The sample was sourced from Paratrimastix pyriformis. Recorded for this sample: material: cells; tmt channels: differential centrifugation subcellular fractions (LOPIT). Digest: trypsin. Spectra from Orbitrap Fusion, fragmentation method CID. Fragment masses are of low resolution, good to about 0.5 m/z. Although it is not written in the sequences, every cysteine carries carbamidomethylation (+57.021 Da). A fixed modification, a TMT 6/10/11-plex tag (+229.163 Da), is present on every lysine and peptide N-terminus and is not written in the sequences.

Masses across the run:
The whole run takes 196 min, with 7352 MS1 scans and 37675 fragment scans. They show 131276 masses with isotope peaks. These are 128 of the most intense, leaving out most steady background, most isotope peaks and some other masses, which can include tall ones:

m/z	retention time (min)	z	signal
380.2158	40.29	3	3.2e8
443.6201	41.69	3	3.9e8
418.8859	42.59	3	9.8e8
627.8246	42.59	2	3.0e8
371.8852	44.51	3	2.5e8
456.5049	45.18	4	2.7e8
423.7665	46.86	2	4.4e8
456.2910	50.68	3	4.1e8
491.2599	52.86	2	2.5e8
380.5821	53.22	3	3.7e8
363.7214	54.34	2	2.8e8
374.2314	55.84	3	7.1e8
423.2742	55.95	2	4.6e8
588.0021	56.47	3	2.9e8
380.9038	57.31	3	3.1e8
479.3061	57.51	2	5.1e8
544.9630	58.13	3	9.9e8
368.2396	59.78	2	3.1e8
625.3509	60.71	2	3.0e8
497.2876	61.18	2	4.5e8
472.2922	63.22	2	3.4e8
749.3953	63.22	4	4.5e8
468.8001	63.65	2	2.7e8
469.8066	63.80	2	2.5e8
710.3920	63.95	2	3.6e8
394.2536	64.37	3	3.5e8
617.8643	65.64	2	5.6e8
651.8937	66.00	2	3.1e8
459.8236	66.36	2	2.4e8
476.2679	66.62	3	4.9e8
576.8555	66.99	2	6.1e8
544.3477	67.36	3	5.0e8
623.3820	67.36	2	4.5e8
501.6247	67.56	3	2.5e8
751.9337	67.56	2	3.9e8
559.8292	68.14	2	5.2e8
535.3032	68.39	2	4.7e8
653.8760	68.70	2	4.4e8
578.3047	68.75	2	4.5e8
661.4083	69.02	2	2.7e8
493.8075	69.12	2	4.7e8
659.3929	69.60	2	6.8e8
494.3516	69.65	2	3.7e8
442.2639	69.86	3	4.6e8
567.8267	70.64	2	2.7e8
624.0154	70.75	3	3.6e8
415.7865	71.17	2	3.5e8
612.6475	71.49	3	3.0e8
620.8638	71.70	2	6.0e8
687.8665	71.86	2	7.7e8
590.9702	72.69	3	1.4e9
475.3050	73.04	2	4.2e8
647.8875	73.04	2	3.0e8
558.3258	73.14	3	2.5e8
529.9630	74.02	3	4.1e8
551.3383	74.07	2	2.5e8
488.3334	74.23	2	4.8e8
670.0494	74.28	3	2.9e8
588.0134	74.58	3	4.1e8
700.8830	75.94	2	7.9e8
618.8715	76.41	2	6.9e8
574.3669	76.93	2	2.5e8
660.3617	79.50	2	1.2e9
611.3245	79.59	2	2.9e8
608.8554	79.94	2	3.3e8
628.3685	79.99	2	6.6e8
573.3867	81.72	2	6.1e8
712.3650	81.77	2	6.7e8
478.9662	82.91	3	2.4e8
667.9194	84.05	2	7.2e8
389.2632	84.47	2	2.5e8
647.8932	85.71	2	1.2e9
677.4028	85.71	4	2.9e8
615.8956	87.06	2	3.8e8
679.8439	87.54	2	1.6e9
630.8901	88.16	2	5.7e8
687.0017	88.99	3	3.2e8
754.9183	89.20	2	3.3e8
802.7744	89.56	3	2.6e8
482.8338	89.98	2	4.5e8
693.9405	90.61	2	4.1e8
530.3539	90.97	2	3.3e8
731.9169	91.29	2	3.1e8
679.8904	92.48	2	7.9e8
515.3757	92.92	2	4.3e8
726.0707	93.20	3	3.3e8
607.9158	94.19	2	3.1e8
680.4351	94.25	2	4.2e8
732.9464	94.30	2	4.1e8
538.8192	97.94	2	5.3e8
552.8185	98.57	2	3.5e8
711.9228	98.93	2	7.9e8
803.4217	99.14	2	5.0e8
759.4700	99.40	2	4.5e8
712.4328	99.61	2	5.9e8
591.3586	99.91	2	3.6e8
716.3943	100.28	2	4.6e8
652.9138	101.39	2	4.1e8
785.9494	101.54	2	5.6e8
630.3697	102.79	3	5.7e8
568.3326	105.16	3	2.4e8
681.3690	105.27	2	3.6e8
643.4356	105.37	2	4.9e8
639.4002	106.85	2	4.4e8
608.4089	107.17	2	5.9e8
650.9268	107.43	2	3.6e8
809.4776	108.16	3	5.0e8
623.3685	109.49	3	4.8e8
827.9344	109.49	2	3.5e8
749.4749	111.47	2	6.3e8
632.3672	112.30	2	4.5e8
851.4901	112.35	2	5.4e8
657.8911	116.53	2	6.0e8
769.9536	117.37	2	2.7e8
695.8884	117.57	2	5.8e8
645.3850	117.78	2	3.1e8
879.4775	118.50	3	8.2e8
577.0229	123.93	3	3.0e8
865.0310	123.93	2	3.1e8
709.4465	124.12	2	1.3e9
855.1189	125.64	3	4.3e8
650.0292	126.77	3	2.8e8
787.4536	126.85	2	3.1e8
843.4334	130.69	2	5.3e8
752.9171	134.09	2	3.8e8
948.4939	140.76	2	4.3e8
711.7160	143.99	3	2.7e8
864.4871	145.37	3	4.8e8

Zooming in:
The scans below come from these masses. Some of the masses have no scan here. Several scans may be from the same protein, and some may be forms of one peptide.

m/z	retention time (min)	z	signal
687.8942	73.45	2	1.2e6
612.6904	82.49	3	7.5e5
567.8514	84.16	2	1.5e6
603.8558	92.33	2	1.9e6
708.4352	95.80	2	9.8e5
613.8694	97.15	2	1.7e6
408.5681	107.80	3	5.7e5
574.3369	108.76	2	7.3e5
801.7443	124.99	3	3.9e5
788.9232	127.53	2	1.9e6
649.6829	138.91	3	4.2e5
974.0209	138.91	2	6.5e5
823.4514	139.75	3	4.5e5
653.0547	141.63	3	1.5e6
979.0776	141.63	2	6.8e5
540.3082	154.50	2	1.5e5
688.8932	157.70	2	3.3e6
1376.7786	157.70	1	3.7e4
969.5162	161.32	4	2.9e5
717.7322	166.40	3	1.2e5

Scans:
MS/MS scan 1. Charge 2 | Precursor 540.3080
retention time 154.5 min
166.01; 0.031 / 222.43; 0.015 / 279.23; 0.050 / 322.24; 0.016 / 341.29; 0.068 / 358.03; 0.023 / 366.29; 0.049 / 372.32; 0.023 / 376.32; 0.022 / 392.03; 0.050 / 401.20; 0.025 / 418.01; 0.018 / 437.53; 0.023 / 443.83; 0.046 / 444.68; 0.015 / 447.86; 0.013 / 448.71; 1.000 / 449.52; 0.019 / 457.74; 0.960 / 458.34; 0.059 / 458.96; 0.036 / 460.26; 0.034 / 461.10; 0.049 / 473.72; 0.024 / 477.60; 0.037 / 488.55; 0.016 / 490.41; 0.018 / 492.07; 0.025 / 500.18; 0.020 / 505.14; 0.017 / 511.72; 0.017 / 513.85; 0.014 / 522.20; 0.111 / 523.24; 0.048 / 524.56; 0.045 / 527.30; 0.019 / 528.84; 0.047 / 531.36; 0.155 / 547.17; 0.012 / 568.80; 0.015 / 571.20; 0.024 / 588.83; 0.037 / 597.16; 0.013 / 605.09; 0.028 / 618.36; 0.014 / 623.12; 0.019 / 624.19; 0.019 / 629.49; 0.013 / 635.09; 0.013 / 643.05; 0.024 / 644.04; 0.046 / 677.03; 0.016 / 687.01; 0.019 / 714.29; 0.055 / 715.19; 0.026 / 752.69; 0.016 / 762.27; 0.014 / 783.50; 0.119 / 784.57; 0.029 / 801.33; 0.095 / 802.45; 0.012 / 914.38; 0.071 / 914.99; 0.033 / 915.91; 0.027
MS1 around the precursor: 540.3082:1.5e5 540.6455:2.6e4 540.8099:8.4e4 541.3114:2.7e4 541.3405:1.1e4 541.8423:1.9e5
Best match: QVWASLF
Assignment confidence: confident
Peak annotations:
- 166.01: y1
- 279.23: y2
- 366.29: y3
- 531.36: prec-H2O++
- 714.29: b4
- 715.19: b4 iso1
- 783.50: b5-H2O
- 784.57: b5-H2O iso1
- 801.33: b5
- 802.45: b5 iso1
- 914.38: b6

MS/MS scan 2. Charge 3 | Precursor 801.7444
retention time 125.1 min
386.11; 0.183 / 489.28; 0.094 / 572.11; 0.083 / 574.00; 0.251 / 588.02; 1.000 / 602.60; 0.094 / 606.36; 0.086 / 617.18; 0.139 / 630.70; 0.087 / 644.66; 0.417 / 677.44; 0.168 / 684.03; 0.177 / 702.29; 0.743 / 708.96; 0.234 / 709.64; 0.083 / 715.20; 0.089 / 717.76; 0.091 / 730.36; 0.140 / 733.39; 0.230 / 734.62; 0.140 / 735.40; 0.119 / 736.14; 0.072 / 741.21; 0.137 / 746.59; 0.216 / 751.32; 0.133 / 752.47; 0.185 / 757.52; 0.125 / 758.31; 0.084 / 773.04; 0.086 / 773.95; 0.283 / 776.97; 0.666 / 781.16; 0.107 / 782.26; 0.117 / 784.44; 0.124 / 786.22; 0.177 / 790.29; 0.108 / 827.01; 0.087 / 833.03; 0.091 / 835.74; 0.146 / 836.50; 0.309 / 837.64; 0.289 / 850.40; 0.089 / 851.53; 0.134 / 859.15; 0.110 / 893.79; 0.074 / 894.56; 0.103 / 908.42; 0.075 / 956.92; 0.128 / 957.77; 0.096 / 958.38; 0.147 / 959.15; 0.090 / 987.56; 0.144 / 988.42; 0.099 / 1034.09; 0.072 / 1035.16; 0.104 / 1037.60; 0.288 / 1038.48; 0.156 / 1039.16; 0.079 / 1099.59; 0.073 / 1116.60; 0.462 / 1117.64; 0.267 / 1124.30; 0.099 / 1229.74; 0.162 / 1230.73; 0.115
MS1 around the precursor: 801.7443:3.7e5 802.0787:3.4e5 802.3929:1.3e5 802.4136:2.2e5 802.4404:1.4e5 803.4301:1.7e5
Best match: EFVFVGEHIEEQIQNAER
Assignment confidence: confident
Peak annotations:
- 489.28: y4
- 588.02: b8++
- 644.66: b9++
- 684.03: y11++
- 708.96: b10++
- 730.36: y6
- 752.47: b4
- 776.97: y13++
- 851.53: b5
- 893.79: b13++
- 908.42: b6
- 958.38: b14++
- 987.56: y8
- 988.42: y8 iso1
- 1037.60: b7
- 1038.48: b7 iso1
- 1099.59: y9-NH3
- 1116.60: y9
- 1117.64: y9 iso1
- 1229.74: y10
- 1230.73: y10 iso1

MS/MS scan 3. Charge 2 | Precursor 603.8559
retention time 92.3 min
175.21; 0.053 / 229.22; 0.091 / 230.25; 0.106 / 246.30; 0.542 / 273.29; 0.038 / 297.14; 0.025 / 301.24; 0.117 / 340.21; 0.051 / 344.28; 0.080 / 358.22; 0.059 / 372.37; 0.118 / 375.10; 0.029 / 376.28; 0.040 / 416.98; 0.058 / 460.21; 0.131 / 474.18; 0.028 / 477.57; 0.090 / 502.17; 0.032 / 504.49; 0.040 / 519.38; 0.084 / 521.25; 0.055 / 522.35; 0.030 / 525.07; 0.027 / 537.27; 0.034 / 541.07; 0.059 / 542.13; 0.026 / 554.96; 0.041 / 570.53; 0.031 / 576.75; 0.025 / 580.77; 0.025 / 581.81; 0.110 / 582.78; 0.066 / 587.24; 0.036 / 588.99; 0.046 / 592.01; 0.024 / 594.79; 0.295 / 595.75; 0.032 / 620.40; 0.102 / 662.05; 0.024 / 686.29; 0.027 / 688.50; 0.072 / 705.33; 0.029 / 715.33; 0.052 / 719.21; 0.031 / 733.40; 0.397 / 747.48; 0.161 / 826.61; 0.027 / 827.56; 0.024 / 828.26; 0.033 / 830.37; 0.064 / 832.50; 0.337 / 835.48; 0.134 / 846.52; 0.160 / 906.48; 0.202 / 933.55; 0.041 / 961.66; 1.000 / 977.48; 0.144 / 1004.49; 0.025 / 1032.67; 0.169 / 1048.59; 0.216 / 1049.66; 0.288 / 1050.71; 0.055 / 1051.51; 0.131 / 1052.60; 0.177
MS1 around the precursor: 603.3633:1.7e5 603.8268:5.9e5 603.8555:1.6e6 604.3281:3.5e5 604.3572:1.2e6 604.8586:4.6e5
Best match: AAFTLVEAR
Assignment confidence: confident
Peak annotations:
- 175.21: y1
- 246.30: y2
- 273.29: a1
- 301.24: b1
- 344.28: a2
- 358.22: y3-NH3
- 372.37: b2
- 375.10: y3
- 474.18: y4
- 519.38: b3
- 594.79: prec-H2O++
- 620.40: b4
- 688.50: y6
- 715.33: b5-H2O
- 733.40: b5
- 832.50: b6
- 835.48: y7
- 906.48: y8
- 933.55: a7
- 961.66: b7
- 1032.67: b8

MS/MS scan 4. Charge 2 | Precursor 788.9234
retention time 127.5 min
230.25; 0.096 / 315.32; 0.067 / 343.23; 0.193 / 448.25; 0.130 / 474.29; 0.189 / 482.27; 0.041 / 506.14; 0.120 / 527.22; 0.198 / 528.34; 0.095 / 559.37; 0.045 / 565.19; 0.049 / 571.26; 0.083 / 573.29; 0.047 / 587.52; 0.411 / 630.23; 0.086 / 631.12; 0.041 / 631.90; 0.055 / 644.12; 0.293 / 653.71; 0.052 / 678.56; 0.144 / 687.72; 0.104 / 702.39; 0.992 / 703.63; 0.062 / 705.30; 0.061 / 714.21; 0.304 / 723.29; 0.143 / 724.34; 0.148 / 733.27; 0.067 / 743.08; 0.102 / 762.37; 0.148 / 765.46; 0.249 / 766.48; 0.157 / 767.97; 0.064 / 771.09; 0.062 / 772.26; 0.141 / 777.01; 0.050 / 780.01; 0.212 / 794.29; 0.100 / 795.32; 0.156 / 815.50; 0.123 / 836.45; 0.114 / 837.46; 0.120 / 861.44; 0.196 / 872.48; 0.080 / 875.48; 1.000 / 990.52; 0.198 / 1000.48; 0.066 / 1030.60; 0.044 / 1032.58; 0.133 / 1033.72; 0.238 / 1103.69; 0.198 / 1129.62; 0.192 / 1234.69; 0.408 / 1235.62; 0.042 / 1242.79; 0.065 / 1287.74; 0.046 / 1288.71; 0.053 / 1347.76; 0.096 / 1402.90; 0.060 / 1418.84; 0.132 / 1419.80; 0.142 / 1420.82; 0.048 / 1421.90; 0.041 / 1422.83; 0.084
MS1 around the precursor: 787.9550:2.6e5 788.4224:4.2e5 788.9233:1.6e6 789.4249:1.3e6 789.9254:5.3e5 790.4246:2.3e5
Best match: IMIDLGQELCR
Assignment confidence: confident
Peak annotations:
- 315.32: a1
- 343.23: b1
- 448.25: y3
- 474.29: b2
- 587.52: b3
- 702.39: b4
- 705.30: y5
- 762.37: y6
- 780.01: prec-H2O++
- 815.50: b5
- 872.48: b6
- 875.48: y7
- 990.52: y8
- 1000.48: b7
- 1103.69: y9
- 1129.62: b8
- 1234.69: y10
- 1235.62: y10 iso1
- 1242.79: b9
- 1402.90: b10

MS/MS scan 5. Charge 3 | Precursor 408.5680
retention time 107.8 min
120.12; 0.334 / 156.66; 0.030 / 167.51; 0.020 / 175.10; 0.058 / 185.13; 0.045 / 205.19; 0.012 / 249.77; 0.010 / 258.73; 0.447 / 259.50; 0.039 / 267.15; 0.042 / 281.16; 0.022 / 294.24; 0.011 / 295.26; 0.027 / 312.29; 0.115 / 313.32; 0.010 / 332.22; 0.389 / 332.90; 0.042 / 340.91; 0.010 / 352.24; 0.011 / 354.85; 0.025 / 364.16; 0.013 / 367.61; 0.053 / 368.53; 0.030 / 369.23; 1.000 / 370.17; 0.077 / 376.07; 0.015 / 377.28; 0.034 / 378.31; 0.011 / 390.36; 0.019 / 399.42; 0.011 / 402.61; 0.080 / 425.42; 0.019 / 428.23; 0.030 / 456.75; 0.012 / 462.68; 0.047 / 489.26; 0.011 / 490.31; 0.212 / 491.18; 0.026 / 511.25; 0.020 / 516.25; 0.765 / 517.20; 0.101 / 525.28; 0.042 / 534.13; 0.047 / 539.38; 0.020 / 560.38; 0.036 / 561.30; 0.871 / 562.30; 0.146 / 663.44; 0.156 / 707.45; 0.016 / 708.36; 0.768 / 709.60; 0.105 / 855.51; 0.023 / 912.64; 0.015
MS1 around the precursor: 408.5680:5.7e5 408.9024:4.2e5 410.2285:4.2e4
Best match: FLAFFGHR
Assignment confidence: confident
Peak annotations:
- 120.12: F immonium
- 156.66: y2++
- 175.10: y1
- 185.13: y3++
- 258.73: y4++
- 312.29: y2
- 332.22: y5++
- 354.85: b4++
- 367.61: y6++
- 369.23: y3
- 370.17: y3 iso1
- 377.28: b1
- 378.31: b1 iso1
- 402.61: prec-H2O+++
- 428.23: b5++
- 490.31: b2
- 491.18: b2 iso1
- 516.25: y4
- 517.20: y4 iso1
- 525.28: b7++
- 561.30: b3
- 562.30: b3 iso1
- 663.44: y5
- 708.36: b4
- 855.51: b5

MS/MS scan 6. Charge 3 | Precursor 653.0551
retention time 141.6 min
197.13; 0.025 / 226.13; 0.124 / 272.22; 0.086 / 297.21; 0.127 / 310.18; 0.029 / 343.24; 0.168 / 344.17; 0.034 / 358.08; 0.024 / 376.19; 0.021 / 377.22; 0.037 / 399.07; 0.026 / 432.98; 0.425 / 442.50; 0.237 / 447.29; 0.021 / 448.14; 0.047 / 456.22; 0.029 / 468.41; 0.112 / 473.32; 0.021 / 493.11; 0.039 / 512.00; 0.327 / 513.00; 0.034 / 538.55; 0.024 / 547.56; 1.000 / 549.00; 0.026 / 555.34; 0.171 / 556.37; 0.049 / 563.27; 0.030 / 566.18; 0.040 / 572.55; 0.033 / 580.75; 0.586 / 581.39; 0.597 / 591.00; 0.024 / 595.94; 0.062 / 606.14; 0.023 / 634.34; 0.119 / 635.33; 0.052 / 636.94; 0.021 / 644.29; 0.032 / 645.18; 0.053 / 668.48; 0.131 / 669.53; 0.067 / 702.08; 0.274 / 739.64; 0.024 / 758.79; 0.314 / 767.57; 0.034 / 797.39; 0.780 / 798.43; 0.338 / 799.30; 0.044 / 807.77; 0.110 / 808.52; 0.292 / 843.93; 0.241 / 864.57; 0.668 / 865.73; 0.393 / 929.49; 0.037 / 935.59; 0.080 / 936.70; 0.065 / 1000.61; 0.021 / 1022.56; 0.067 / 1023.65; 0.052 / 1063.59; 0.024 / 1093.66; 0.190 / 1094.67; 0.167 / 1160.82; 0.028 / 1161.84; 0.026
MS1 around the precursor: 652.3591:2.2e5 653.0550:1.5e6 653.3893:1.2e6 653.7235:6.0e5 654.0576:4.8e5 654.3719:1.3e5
Best match: SLGFYPQAPVLIVAPR
Assignment confidence: confident
Peak annotations:
- 272.22: y2
- 343.24: y3
- 432.98: y8++
- 468.41: y9++
- 512.00: b7++
- 547.56: b8++
- 555.34: y5
- 556.37: y5 iso1
- 580.75: y11++
- 595.94: b9++
- 634.34: b4
- 635.33: b4 iso1
- 668.48: y6
- 669.53: y6 iso1
- 702.08: b11++
- 758.79: b12++
- 767.57: y7
- 797.39: b5
- 798.43: b5 iso1
- 807.77: b13++
- 843.93: b14++
- 864.57: y8
- 865.73: y8 iso1
- 935.59: y9
- 1022.56: b7
- 1023.65: b7 iso1
- 1063.59: y10
- 1093.66: b8
- 1094.67: b8 iso1
- 1160.82: y11

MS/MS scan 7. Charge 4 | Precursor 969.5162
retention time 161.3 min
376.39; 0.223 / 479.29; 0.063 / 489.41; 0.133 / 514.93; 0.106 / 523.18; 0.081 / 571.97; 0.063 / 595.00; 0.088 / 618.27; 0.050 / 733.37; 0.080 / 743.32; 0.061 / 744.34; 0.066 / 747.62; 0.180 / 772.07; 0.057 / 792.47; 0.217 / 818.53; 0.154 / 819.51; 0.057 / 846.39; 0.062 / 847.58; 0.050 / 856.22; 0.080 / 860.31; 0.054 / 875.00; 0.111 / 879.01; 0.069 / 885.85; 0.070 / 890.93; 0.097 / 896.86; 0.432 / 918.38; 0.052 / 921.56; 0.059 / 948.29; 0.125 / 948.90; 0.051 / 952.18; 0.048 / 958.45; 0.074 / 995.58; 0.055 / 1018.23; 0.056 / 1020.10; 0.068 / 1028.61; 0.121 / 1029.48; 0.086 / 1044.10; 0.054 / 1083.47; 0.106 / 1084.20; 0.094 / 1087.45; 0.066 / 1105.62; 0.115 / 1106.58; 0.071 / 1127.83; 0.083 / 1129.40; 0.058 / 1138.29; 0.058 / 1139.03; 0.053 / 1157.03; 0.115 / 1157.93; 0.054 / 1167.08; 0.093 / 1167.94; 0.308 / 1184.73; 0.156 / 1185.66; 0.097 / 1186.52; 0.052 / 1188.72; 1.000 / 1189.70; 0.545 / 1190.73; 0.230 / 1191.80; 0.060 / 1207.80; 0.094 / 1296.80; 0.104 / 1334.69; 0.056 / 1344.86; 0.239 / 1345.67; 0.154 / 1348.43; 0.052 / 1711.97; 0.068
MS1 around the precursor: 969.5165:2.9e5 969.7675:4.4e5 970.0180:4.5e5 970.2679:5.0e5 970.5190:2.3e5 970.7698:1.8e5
Best match: LWAEVEACPPCPAPIIASTPATEGPVLAEEIK
Assignment confidence: fairly confident
Peak annotations:
- 376.39: y1
- 489.41: y2
- 514.93: b7++
- 595.00: b8++
- 747.62: y4
- 818.53: y5
- 819.51: y5 iso1
- 921.56: y16++
- 1028.61: b7
- 1029.48: b7 iso1
- 1044.10: b17-H2O++
- 1083.47: y19++
- 1127.83: y8
- 1138.29: b19-H2O++
- 1167.08: y21++
- 1184.73: y9
- 1185.66: y9 iso1
- 1188.72: b8
- 1189.70: b8 iso1
- 1296.80: y10-NH3

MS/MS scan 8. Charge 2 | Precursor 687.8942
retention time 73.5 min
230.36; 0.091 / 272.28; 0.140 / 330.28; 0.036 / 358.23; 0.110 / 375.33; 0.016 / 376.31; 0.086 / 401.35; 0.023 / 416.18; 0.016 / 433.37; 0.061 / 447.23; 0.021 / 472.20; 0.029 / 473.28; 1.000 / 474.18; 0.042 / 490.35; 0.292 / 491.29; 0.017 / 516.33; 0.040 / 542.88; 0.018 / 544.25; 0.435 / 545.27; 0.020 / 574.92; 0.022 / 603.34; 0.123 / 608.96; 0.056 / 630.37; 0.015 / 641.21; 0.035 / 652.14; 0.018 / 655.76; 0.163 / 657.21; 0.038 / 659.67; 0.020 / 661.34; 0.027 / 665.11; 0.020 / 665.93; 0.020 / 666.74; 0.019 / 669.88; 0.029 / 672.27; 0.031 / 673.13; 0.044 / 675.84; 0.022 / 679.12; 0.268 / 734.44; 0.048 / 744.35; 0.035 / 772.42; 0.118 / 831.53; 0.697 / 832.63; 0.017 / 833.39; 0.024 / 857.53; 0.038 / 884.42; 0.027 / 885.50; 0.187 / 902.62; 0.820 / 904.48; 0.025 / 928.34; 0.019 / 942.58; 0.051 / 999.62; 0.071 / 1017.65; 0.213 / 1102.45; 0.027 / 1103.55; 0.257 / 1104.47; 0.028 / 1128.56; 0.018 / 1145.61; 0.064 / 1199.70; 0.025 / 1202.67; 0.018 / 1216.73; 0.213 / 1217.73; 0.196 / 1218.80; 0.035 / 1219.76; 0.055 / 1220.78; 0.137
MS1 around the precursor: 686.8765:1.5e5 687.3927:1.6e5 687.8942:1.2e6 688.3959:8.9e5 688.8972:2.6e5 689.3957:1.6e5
Best match: QDAPMIGGK
Assignment confidence: confident
Peak annotations:
- 330.28: a1
- 358.23: b1
- 376.31: y1
- 433.37: y2
- 473.28: b2
- 474.18: b2 iso1
- 490.35: y3
- 491.29: y3 iso1
- 516.33: a3
- 544.25: b3
- 545.27: b3 iso1
- 603.34: y4
- 679.12: prec-H2O++
- 734.44: y5
- 772.42: b5
- 831.53: y6
- 832.63: y6 iso1
- 857.53: a6
- 885.50: b6
- 902.62: y7
- 942.58: b7
- 1017.65: y8

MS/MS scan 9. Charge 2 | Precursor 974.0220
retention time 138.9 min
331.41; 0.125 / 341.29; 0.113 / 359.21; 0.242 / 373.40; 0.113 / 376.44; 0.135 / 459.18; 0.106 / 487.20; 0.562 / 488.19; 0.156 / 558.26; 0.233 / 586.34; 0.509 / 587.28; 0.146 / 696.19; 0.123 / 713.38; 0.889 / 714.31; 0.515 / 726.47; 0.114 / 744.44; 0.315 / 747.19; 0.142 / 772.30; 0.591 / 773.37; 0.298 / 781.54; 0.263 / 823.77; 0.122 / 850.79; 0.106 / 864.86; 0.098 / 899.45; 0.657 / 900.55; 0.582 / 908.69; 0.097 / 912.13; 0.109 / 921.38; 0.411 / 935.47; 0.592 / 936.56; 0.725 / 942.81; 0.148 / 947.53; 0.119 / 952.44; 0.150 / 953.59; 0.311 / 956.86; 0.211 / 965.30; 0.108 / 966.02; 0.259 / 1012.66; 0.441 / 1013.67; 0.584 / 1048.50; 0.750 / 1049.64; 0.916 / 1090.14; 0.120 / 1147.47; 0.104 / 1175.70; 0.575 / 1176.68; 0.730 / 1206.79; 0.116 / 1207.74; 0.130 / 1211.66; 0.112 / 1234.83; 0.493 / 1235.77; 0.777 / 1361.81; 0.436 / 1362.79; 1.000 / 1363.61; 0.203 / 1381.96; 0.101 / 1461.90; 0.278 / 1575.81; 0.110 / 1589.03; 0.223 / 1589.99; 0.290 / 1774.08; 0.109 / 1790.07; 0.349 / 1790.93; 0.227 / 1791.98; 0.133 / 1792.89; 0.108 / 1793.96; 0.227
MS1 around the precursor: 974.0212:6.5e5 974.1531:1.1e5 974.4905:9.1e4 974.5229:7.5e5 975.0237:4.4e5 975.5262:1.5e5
Best match: EQVWYLWPNEVVR
Assignment confidence: confident
Peak annotations:
- 359.21: b1
- 373.40: y3
- 459.18: a2
- 487.20: b2
- 488.19: b2 iso1
- 558.26: a3
- 586.34: b3
- 587.28: b3 iso1
- 713.38: y6
- 714.31: y6 iso1
- 744.44: a4
- 772.30: b4
- 773.37: b4 iso1
- 899.45: y7
- 935.47: b5
- 965.30: prec-H2O++
- 1012.66: y8
- 1048.50: b6
- 1175.70: y9
- 1234.83: b7
- 1361.81: y10
- 1589.03: y12

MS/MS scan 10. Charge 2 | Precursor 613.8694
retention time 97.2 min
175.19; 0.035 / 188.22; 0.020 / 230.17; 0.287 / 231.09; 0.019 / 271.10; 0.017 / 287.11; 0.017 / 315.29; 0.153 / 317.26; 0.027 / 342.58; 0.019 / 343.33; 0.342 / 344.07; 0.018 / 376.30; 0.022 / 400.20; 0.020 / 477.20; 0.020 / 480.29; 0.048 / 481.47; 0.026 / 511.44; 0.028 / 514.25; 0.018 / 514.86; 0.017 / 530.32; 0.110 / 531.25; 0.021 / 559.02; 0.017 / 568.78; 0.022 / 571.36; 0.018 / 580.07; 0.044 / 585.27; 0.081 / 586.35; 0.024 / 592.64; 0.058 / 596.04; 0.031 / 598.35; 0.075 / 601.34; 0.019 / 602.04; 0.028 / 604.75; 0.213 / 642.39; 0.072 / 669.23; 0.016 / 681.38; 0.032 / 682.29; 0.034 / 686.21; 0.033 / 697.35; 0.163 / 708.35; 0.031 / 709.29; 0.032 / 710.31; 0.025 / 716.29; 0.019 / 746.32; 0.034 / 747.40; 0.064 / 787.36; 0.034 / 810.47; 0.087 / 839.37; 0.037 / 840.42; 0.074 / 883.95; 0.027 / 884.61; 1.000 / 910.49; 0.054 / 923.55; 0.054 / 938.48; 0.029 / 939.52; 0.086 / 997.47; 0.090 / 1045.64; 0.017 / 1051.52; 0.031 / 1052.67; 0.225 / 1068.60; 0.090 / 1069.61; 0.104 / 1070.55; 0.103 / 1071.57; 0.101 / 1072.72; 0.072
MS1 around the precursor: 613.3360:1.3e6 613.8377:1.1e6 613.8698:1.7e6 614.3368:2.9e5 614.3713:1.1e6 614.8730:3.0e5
Best match: LPAGELLER
Assignment confidence: confident
Peak annotations:
- 175.19: y1
- 315.29: a1
- 343.33: b1
- 400.20: y3-NH3
- 511.44: b3
- 530.32: y4
- 531.25: y4 iso1
- 604.75: prec-H2O++
- 642.39: y5-NH3
- 697.35: b5
- 787.36: y7
- 810.47: b6
- 884.61: y8
- 923.55: b7
- 1052.67: b8

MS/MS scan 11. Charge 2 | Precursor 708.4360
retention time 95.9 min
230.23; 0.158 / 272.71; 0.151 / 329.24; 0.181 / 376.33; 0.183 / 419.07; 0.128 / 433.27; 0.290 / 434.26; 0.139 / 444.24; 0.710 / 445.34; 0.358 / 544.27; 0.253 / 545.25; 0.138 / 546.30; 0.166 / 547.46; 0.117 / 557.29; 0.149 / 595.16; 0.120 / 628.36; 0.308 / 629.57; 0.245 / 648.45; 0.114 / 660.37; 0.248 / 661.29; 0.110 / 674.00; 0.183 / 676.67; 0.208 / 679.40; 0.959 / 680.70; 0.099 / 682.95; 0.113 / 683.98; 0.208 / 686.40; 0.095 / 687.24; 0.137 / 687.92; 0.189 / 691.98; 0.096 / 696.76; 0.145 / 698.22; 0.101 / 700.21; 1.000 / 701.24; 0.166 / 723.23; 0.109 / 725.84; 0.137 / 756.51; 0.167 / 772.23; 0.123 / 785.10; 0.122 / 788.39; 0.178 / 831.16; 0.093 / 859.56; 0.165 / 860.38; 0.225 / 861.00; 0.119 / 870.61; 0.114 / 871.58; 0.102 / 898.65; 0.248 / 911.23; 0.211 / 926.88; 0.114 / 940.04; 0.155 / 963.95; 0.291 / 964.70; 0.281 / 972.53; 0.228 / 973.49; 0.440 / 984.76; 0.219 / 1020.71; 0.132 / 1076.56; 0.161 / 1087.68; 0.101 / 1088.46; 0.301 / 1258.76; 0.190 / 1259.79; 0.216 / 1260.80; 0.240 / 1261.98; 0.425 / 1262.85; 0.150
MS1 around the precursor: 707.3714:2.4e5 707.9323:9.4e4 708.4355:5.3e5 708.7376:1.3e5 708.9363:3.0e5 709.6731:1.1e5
Best match: VDIAQNLGK
Assignment confidence: confident
Peak annotations:
- 329.24: b1
- 376.33: y1
- 433.27: y2
- 444.24: b2
- 544.27: y8++
- 546.30: y3
- 557.29: b3
- 628.36: b4
- 660.37: y4
- 661.29: y4 iso1
- 700.21: prec-NH3++
- 756.51: b5
- 788.39: y5
- 859.56: y6
- 870.61: b6
- 972.53: y7
- 1087.68: y8

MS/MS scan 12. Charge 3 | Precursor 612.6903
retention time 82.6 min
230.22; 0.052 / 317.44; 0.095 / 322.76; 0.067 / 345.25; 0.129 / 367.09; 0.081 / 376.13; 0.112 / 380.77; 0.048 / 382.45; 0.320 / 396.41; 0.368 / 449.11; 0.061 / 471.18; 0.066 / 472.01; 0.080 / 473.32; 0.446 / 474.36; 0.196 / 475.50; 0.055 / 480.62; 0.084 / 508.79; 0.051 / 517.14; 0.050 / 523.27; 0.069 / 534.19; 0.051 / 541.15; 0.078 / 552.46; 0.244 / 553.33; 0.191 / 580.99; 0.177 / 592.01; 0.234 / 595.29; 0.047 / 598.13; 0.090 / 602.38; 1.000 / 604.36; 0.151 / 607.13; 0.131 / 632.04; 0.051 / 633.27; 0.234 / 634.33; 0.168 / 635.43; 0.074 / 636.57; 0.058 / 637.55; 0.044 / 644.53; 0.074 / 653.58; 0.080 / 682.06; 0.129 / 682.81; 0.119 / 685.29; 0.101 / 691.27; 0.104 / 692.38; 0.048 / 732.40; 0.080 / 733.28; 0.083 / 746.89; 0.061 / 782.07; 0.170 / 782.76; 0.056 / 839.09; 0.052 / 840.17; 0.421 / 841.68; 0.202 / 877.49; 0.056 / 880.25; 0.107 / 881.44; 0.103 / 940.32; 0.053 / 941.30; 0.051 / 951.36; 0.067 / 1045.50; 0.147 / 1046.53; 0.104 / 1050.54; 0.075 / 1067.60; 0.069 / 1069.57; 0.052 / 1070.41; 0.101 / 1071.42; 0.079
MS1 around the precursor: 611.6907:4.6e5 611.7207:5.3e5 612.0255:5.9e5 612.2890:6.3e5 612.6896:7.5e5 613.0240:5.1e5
Best match: KGFPAGSTTWAVR
Assignment confidence: confident
Peak annotations:
- 322.76: b2++
- 345.25: y3
- 367.09: y6++
- 396.41: b3++
- 480.62: b5++
- 508.79: b6++
- 523.27: y10++
- 552.46: b7++
- 602.38: b8++
- 644.53: b2
- 653.58: b9++
- 733.28: y6
- 782.07: b11++
- 877.49: y8
- 1045.50: y10
- 1046.53: y10 iso1

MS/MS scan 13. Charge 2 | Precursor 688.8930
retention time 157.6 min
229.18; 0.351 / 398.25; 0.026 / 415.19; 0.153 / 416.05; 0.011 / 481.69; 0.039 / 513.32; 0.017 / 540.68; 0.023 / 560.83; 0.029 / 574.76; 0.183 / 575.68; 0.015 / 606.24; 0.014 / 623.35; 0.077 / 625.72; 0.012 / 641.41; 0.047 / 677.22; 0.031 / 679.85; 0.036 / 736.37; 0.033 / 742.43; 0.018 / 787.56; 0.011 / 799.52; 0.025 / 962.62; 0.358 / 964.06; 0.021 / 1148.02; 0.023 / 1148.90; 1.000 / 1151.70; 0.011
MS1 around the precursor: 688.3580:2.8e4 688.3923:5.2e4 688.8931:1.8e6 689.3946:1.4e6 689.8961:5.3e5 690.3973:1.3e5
Best match: LAVQTGYWPL
Assignment confidence: confident
Peak annotations:
- 229.18: y2
- 398.25: y3-NH3
- 415.19: y3
- 416.05: y3 iso1
- 513.32: b3
- 623.35: b4-H2O
- 641.41: b4
- 679.85: prec-H2O++
- 736.37: y6
- 742.43: b5
- 799.52: b6
- 962.62: b7

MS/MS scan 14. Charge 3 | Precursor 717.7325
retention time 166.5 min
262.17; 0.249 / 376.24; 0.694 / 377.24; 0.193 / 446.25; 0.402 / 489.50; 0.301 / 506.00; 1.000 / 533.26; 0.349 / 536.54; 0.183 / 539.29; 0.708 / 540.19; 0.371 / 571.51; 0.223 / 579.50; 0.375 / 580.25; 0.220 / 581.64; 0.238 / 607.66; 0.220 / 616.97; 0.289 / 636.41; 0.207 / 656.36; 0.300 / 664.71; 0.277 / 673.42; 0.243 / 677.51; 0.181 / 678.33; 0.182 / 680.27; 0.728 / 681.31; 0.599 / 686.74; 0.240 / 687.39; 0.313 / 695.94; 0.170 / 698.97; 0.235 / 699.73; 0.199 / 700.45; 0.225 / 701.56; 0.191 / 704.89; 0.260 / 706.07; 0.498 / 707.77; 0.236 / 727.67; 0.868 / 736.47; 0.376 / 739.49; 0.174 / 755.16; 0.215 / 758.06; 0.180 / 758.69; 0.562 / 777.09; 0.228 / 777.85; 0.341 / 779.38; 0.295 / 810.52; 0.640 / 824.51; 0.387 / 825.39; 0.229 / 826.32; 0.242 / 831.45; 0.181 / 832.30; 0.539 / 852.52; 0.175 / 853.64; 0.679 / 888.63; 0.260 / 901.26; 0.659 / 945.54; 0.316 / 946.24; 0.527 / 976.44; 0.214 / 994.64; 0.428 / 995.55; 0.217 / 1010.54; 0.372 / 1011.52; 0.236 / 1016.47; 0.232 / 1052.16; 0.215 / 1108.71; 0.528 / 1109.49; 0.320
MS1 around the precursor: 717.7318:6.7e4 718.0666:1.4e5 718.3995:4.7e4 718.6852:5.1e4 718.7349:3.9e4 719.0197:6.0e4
Best match: ILAEPAWFGGTVFSLASR
Assignment confidence: confident
Peak annotations:
- 262.17: y2
- 446.25: y4
- 533.26: y5
- 571.51: y11++
- 607.66: b9++
- 636.41: b10++
- 656.36: b4
- 664.71: y12++
- 680.27: y6
- 686.74: b11++
- 736.47: b12++
- 739.49: y14-H2O++
- 779.38: y7
- 824.51: b6
- 825.39: b6 iso1
- 853.64: b14++
- 945.54: b16++
- 994.64: y10
- 995.55: y10 iso1
- 1010.54: b7
- 1011.52: b7 iso1

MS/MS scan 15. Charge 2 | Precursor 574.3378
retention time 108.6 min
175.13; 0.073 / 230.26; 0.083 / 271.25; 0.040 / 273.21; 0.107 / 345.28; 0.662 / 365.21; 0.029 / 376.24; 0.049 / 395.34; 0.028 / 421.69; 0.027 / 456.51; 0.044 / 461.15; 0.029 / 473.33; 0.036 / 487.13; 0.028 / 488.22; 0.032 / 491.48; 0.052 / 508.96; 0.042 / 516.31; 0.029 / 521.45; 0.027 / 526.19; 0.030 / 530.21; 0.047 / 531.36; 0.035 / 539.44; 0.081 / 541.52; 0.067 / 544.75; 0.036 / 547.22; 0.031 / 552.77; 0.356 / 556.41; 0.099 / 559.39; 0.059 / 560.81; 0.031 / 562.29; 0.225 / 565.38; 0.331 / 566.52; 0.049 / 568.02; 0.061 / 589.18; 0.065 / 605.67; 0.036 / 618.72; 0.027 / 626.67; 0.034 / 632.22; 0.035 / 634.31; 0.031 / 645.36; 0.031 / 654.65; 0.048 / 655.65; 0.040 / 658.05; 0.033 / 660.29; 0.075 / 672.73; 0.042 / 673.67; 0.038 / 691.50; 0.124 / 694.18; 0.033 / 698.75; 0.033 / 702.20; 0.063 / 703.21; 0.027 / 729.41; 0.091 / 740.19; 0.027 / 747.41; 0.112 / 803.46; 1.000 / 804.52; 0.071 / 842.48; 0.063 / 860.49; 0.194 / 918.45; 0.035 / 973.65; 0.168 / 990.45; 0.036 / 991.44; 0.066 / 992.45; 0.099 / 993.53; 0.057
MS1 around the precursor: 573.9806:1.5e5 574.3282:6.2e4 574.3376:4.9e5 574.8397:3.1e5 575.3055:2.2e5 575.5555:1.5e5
Best match: DPFASIIR
Assignment confidence: confident
Peak annotations:
- 175.13: y1
- 345.28: b1
- 559.39: y5
- 565.38: prec-H2O++
- 660.29: b4
- 729.41: b5-H2O
- 747.41: b5
- 803.46: y7
- 804.52: y7 iso1
- 842.48: b6-H2O
- 860.49: b6
- 973.65: b7

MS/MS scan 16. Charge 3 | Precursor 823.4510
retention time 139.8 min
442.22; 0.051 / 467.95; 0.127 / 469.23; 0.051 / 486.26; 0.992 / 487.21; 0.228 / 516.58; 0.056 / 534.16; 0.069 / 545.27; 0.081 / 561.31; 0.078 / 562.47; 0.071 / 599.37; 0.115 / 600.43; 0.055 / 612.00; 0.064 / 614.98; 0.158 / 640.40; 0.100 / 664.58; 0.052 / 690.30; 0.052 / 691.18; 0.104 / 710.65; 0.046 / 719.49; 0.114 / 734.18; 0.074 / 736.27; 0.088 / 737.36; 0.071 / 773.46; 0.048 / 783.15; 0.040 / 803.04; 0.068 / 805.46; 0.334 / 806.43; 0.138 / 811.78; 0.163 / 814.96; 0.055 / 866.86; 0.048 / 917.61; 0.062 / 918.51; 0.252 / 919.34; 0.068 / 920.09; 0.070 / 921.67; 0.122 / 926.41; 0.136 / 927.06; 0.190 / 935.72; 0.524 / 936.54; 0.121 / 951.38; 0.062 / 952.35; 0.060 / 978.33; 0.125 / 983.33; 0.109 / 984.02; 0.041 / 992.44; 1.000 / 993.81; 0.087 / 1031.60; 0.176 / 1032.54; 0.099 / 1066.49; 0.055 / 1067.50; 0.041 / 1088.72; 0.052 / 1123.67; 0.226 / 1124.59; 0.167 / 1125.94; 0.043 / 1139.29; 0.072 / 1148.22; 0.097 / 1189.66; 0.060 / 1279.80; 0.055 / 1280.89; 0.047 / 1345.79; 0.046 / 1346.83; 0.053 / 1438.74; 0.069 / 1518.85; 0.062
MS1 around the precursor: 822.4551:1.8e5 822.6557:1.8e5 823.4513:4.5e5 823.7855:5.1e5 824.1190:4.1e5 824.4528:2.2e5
Best match: ALFEDLLGTGVGDQSHIPTIR
Assignment confidence: confident
Peak annotations:
- 469.23: y4-NH3
- 486.26: y4
- 487.21: y4 iso1
- 561.31: b3
- 599.37: y5
- 600.43: y5 iso1
- 612.00: y11++
- 614.98: b10-H2O++
- 640.40: y12++
- 691.18: y13++
- 719.49: y14++
- 805.46: b5
- 866.86: b15++
- 918.51: b6
- 919.34: b6 iso1
- 926.41: b16-H2O++
- 935.72: b16++
- 992.44: b17++
- 1031.60: b7
- 1032.54: b7 iso1
- 1066.49: y9
- 1067.50: y9 iso1
- 1088.72: b8
- 1123.67: y10
- 1124.59: y10 iso1
- 1189.66: b9
- 1279.80: y12
- 1280.89: y12 iso1
- 1345.79: b11

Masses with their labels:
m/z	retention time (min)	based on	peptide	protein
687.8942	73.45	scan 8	QDAPMIGGK	Phosphoenolpyruvate synthase (A0ABQ8UFK7)
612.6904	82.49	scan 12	KGFPAGSTTWAVR	Phosphoenolpyruvate synthase (A0ABQ8UFK7)
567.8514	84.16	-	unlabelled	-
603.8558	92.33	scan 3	AAFTLVEAR	Phosphoenolpyruvate synthase (A0ABQ8UFK7)
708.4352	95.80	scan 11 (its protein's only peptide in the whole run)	VDIAQNLGK	Zinc finger matrin-type protein 2 (A0ABQ8URH4) (rests on one peptide)
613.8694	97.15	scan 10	LPAGELLER	FAS-associated factor 2 (A0ABQ8UQT1)
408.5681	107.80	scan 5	FLAFFGHR	Phosphoenolpyruvate synthase (A0ABQ8UFK7)
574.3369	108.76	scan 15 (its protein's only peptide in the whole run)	DPFASIIR	NAD(P)H-hydrate epimerase (A0ABQ8U4B2) (rests on one peptide)
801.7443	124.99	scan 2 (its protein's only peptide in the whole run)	EFVFVGEHIEEQIQNAER	Mitogen-activated protein kinase kinase kinase 2 (A0ABQ8UJZ0) (rests on one peptide)
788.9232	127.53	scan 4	IMIDLGQELCR	Phosphoenolpyruvate synthase (A0ABQ8UFK7)
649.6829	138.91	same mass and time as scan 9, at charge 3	EQVWYLWPNEVVR	Phosphoenolpyruvate synthase (A0ABQ8UFK7)
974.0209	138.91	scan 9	EQVWYLWPNEVVR	Phosphoenolpyruvate synthase (A0ABQ8UFK7)
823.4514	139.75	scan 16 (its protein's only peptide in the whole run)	ALFEDLLGTGVGDQSHIPTIR	Uncharacterized protein (A0ABQ8U998) (rests on one peptide)
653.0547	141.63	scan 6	SLGFYPQAPVLIVAPR	FAS-associated factor 2 (A0ABQ8UQT1)
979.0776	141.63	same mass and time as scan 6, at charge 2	SLGFYPQAPVLIVAPR	FAS-associated factor 2 (A0ABQ8UQT1)
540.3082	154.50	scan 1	QVWASLF	Phosphoenolpyruvate synthase (A0ABQ8UFK7)
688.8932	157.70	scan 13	LAVQTGYWPL	Pyruvate:ferredoxin oxidoreductase (A0ABQ8U3Y7)
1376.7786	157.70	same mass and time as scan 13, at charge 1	LAVQTGYWPL	Pyruvate:ferredoxin oxidoreductase (A0ABQ8U3Y7)
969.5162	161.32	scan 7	LWAEVEACPPCPAPIIASTPATEGPVLAEEIK	DUF913 domain-containing protein (A0ABQ8U504)
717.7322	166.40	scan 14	ILAEPAWFGGTVFSLASR	DUF913 domain-containing protein (A0ABQ8U504)

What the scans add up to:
- Scans 1, 3, 4, 5, 8, 9 and 12: 7 peptides of Phosphoenolpyruvate synthase (PAPYR_7372, A0ABQ8UFK7). These scans cover residues 10-18, 99-111, 146-152, 231-239, 852-862, 1044-1051 and 1186-1198 of its 2115 residues.
- Scans 6 and 10: 2 peptides of FAS-associated factor 2 (PAPYR_3303, A0ABQ8UQT1). These scans cover residues 245-253 and 300-315 of its 331 residues.
- Scans 7 and 14: 2 peptides of DUF913 domain-containing protein (PAPYR_10854, A0ABQ8U504). These scans cover residues 508-539 and 594-611 of its 715 residues.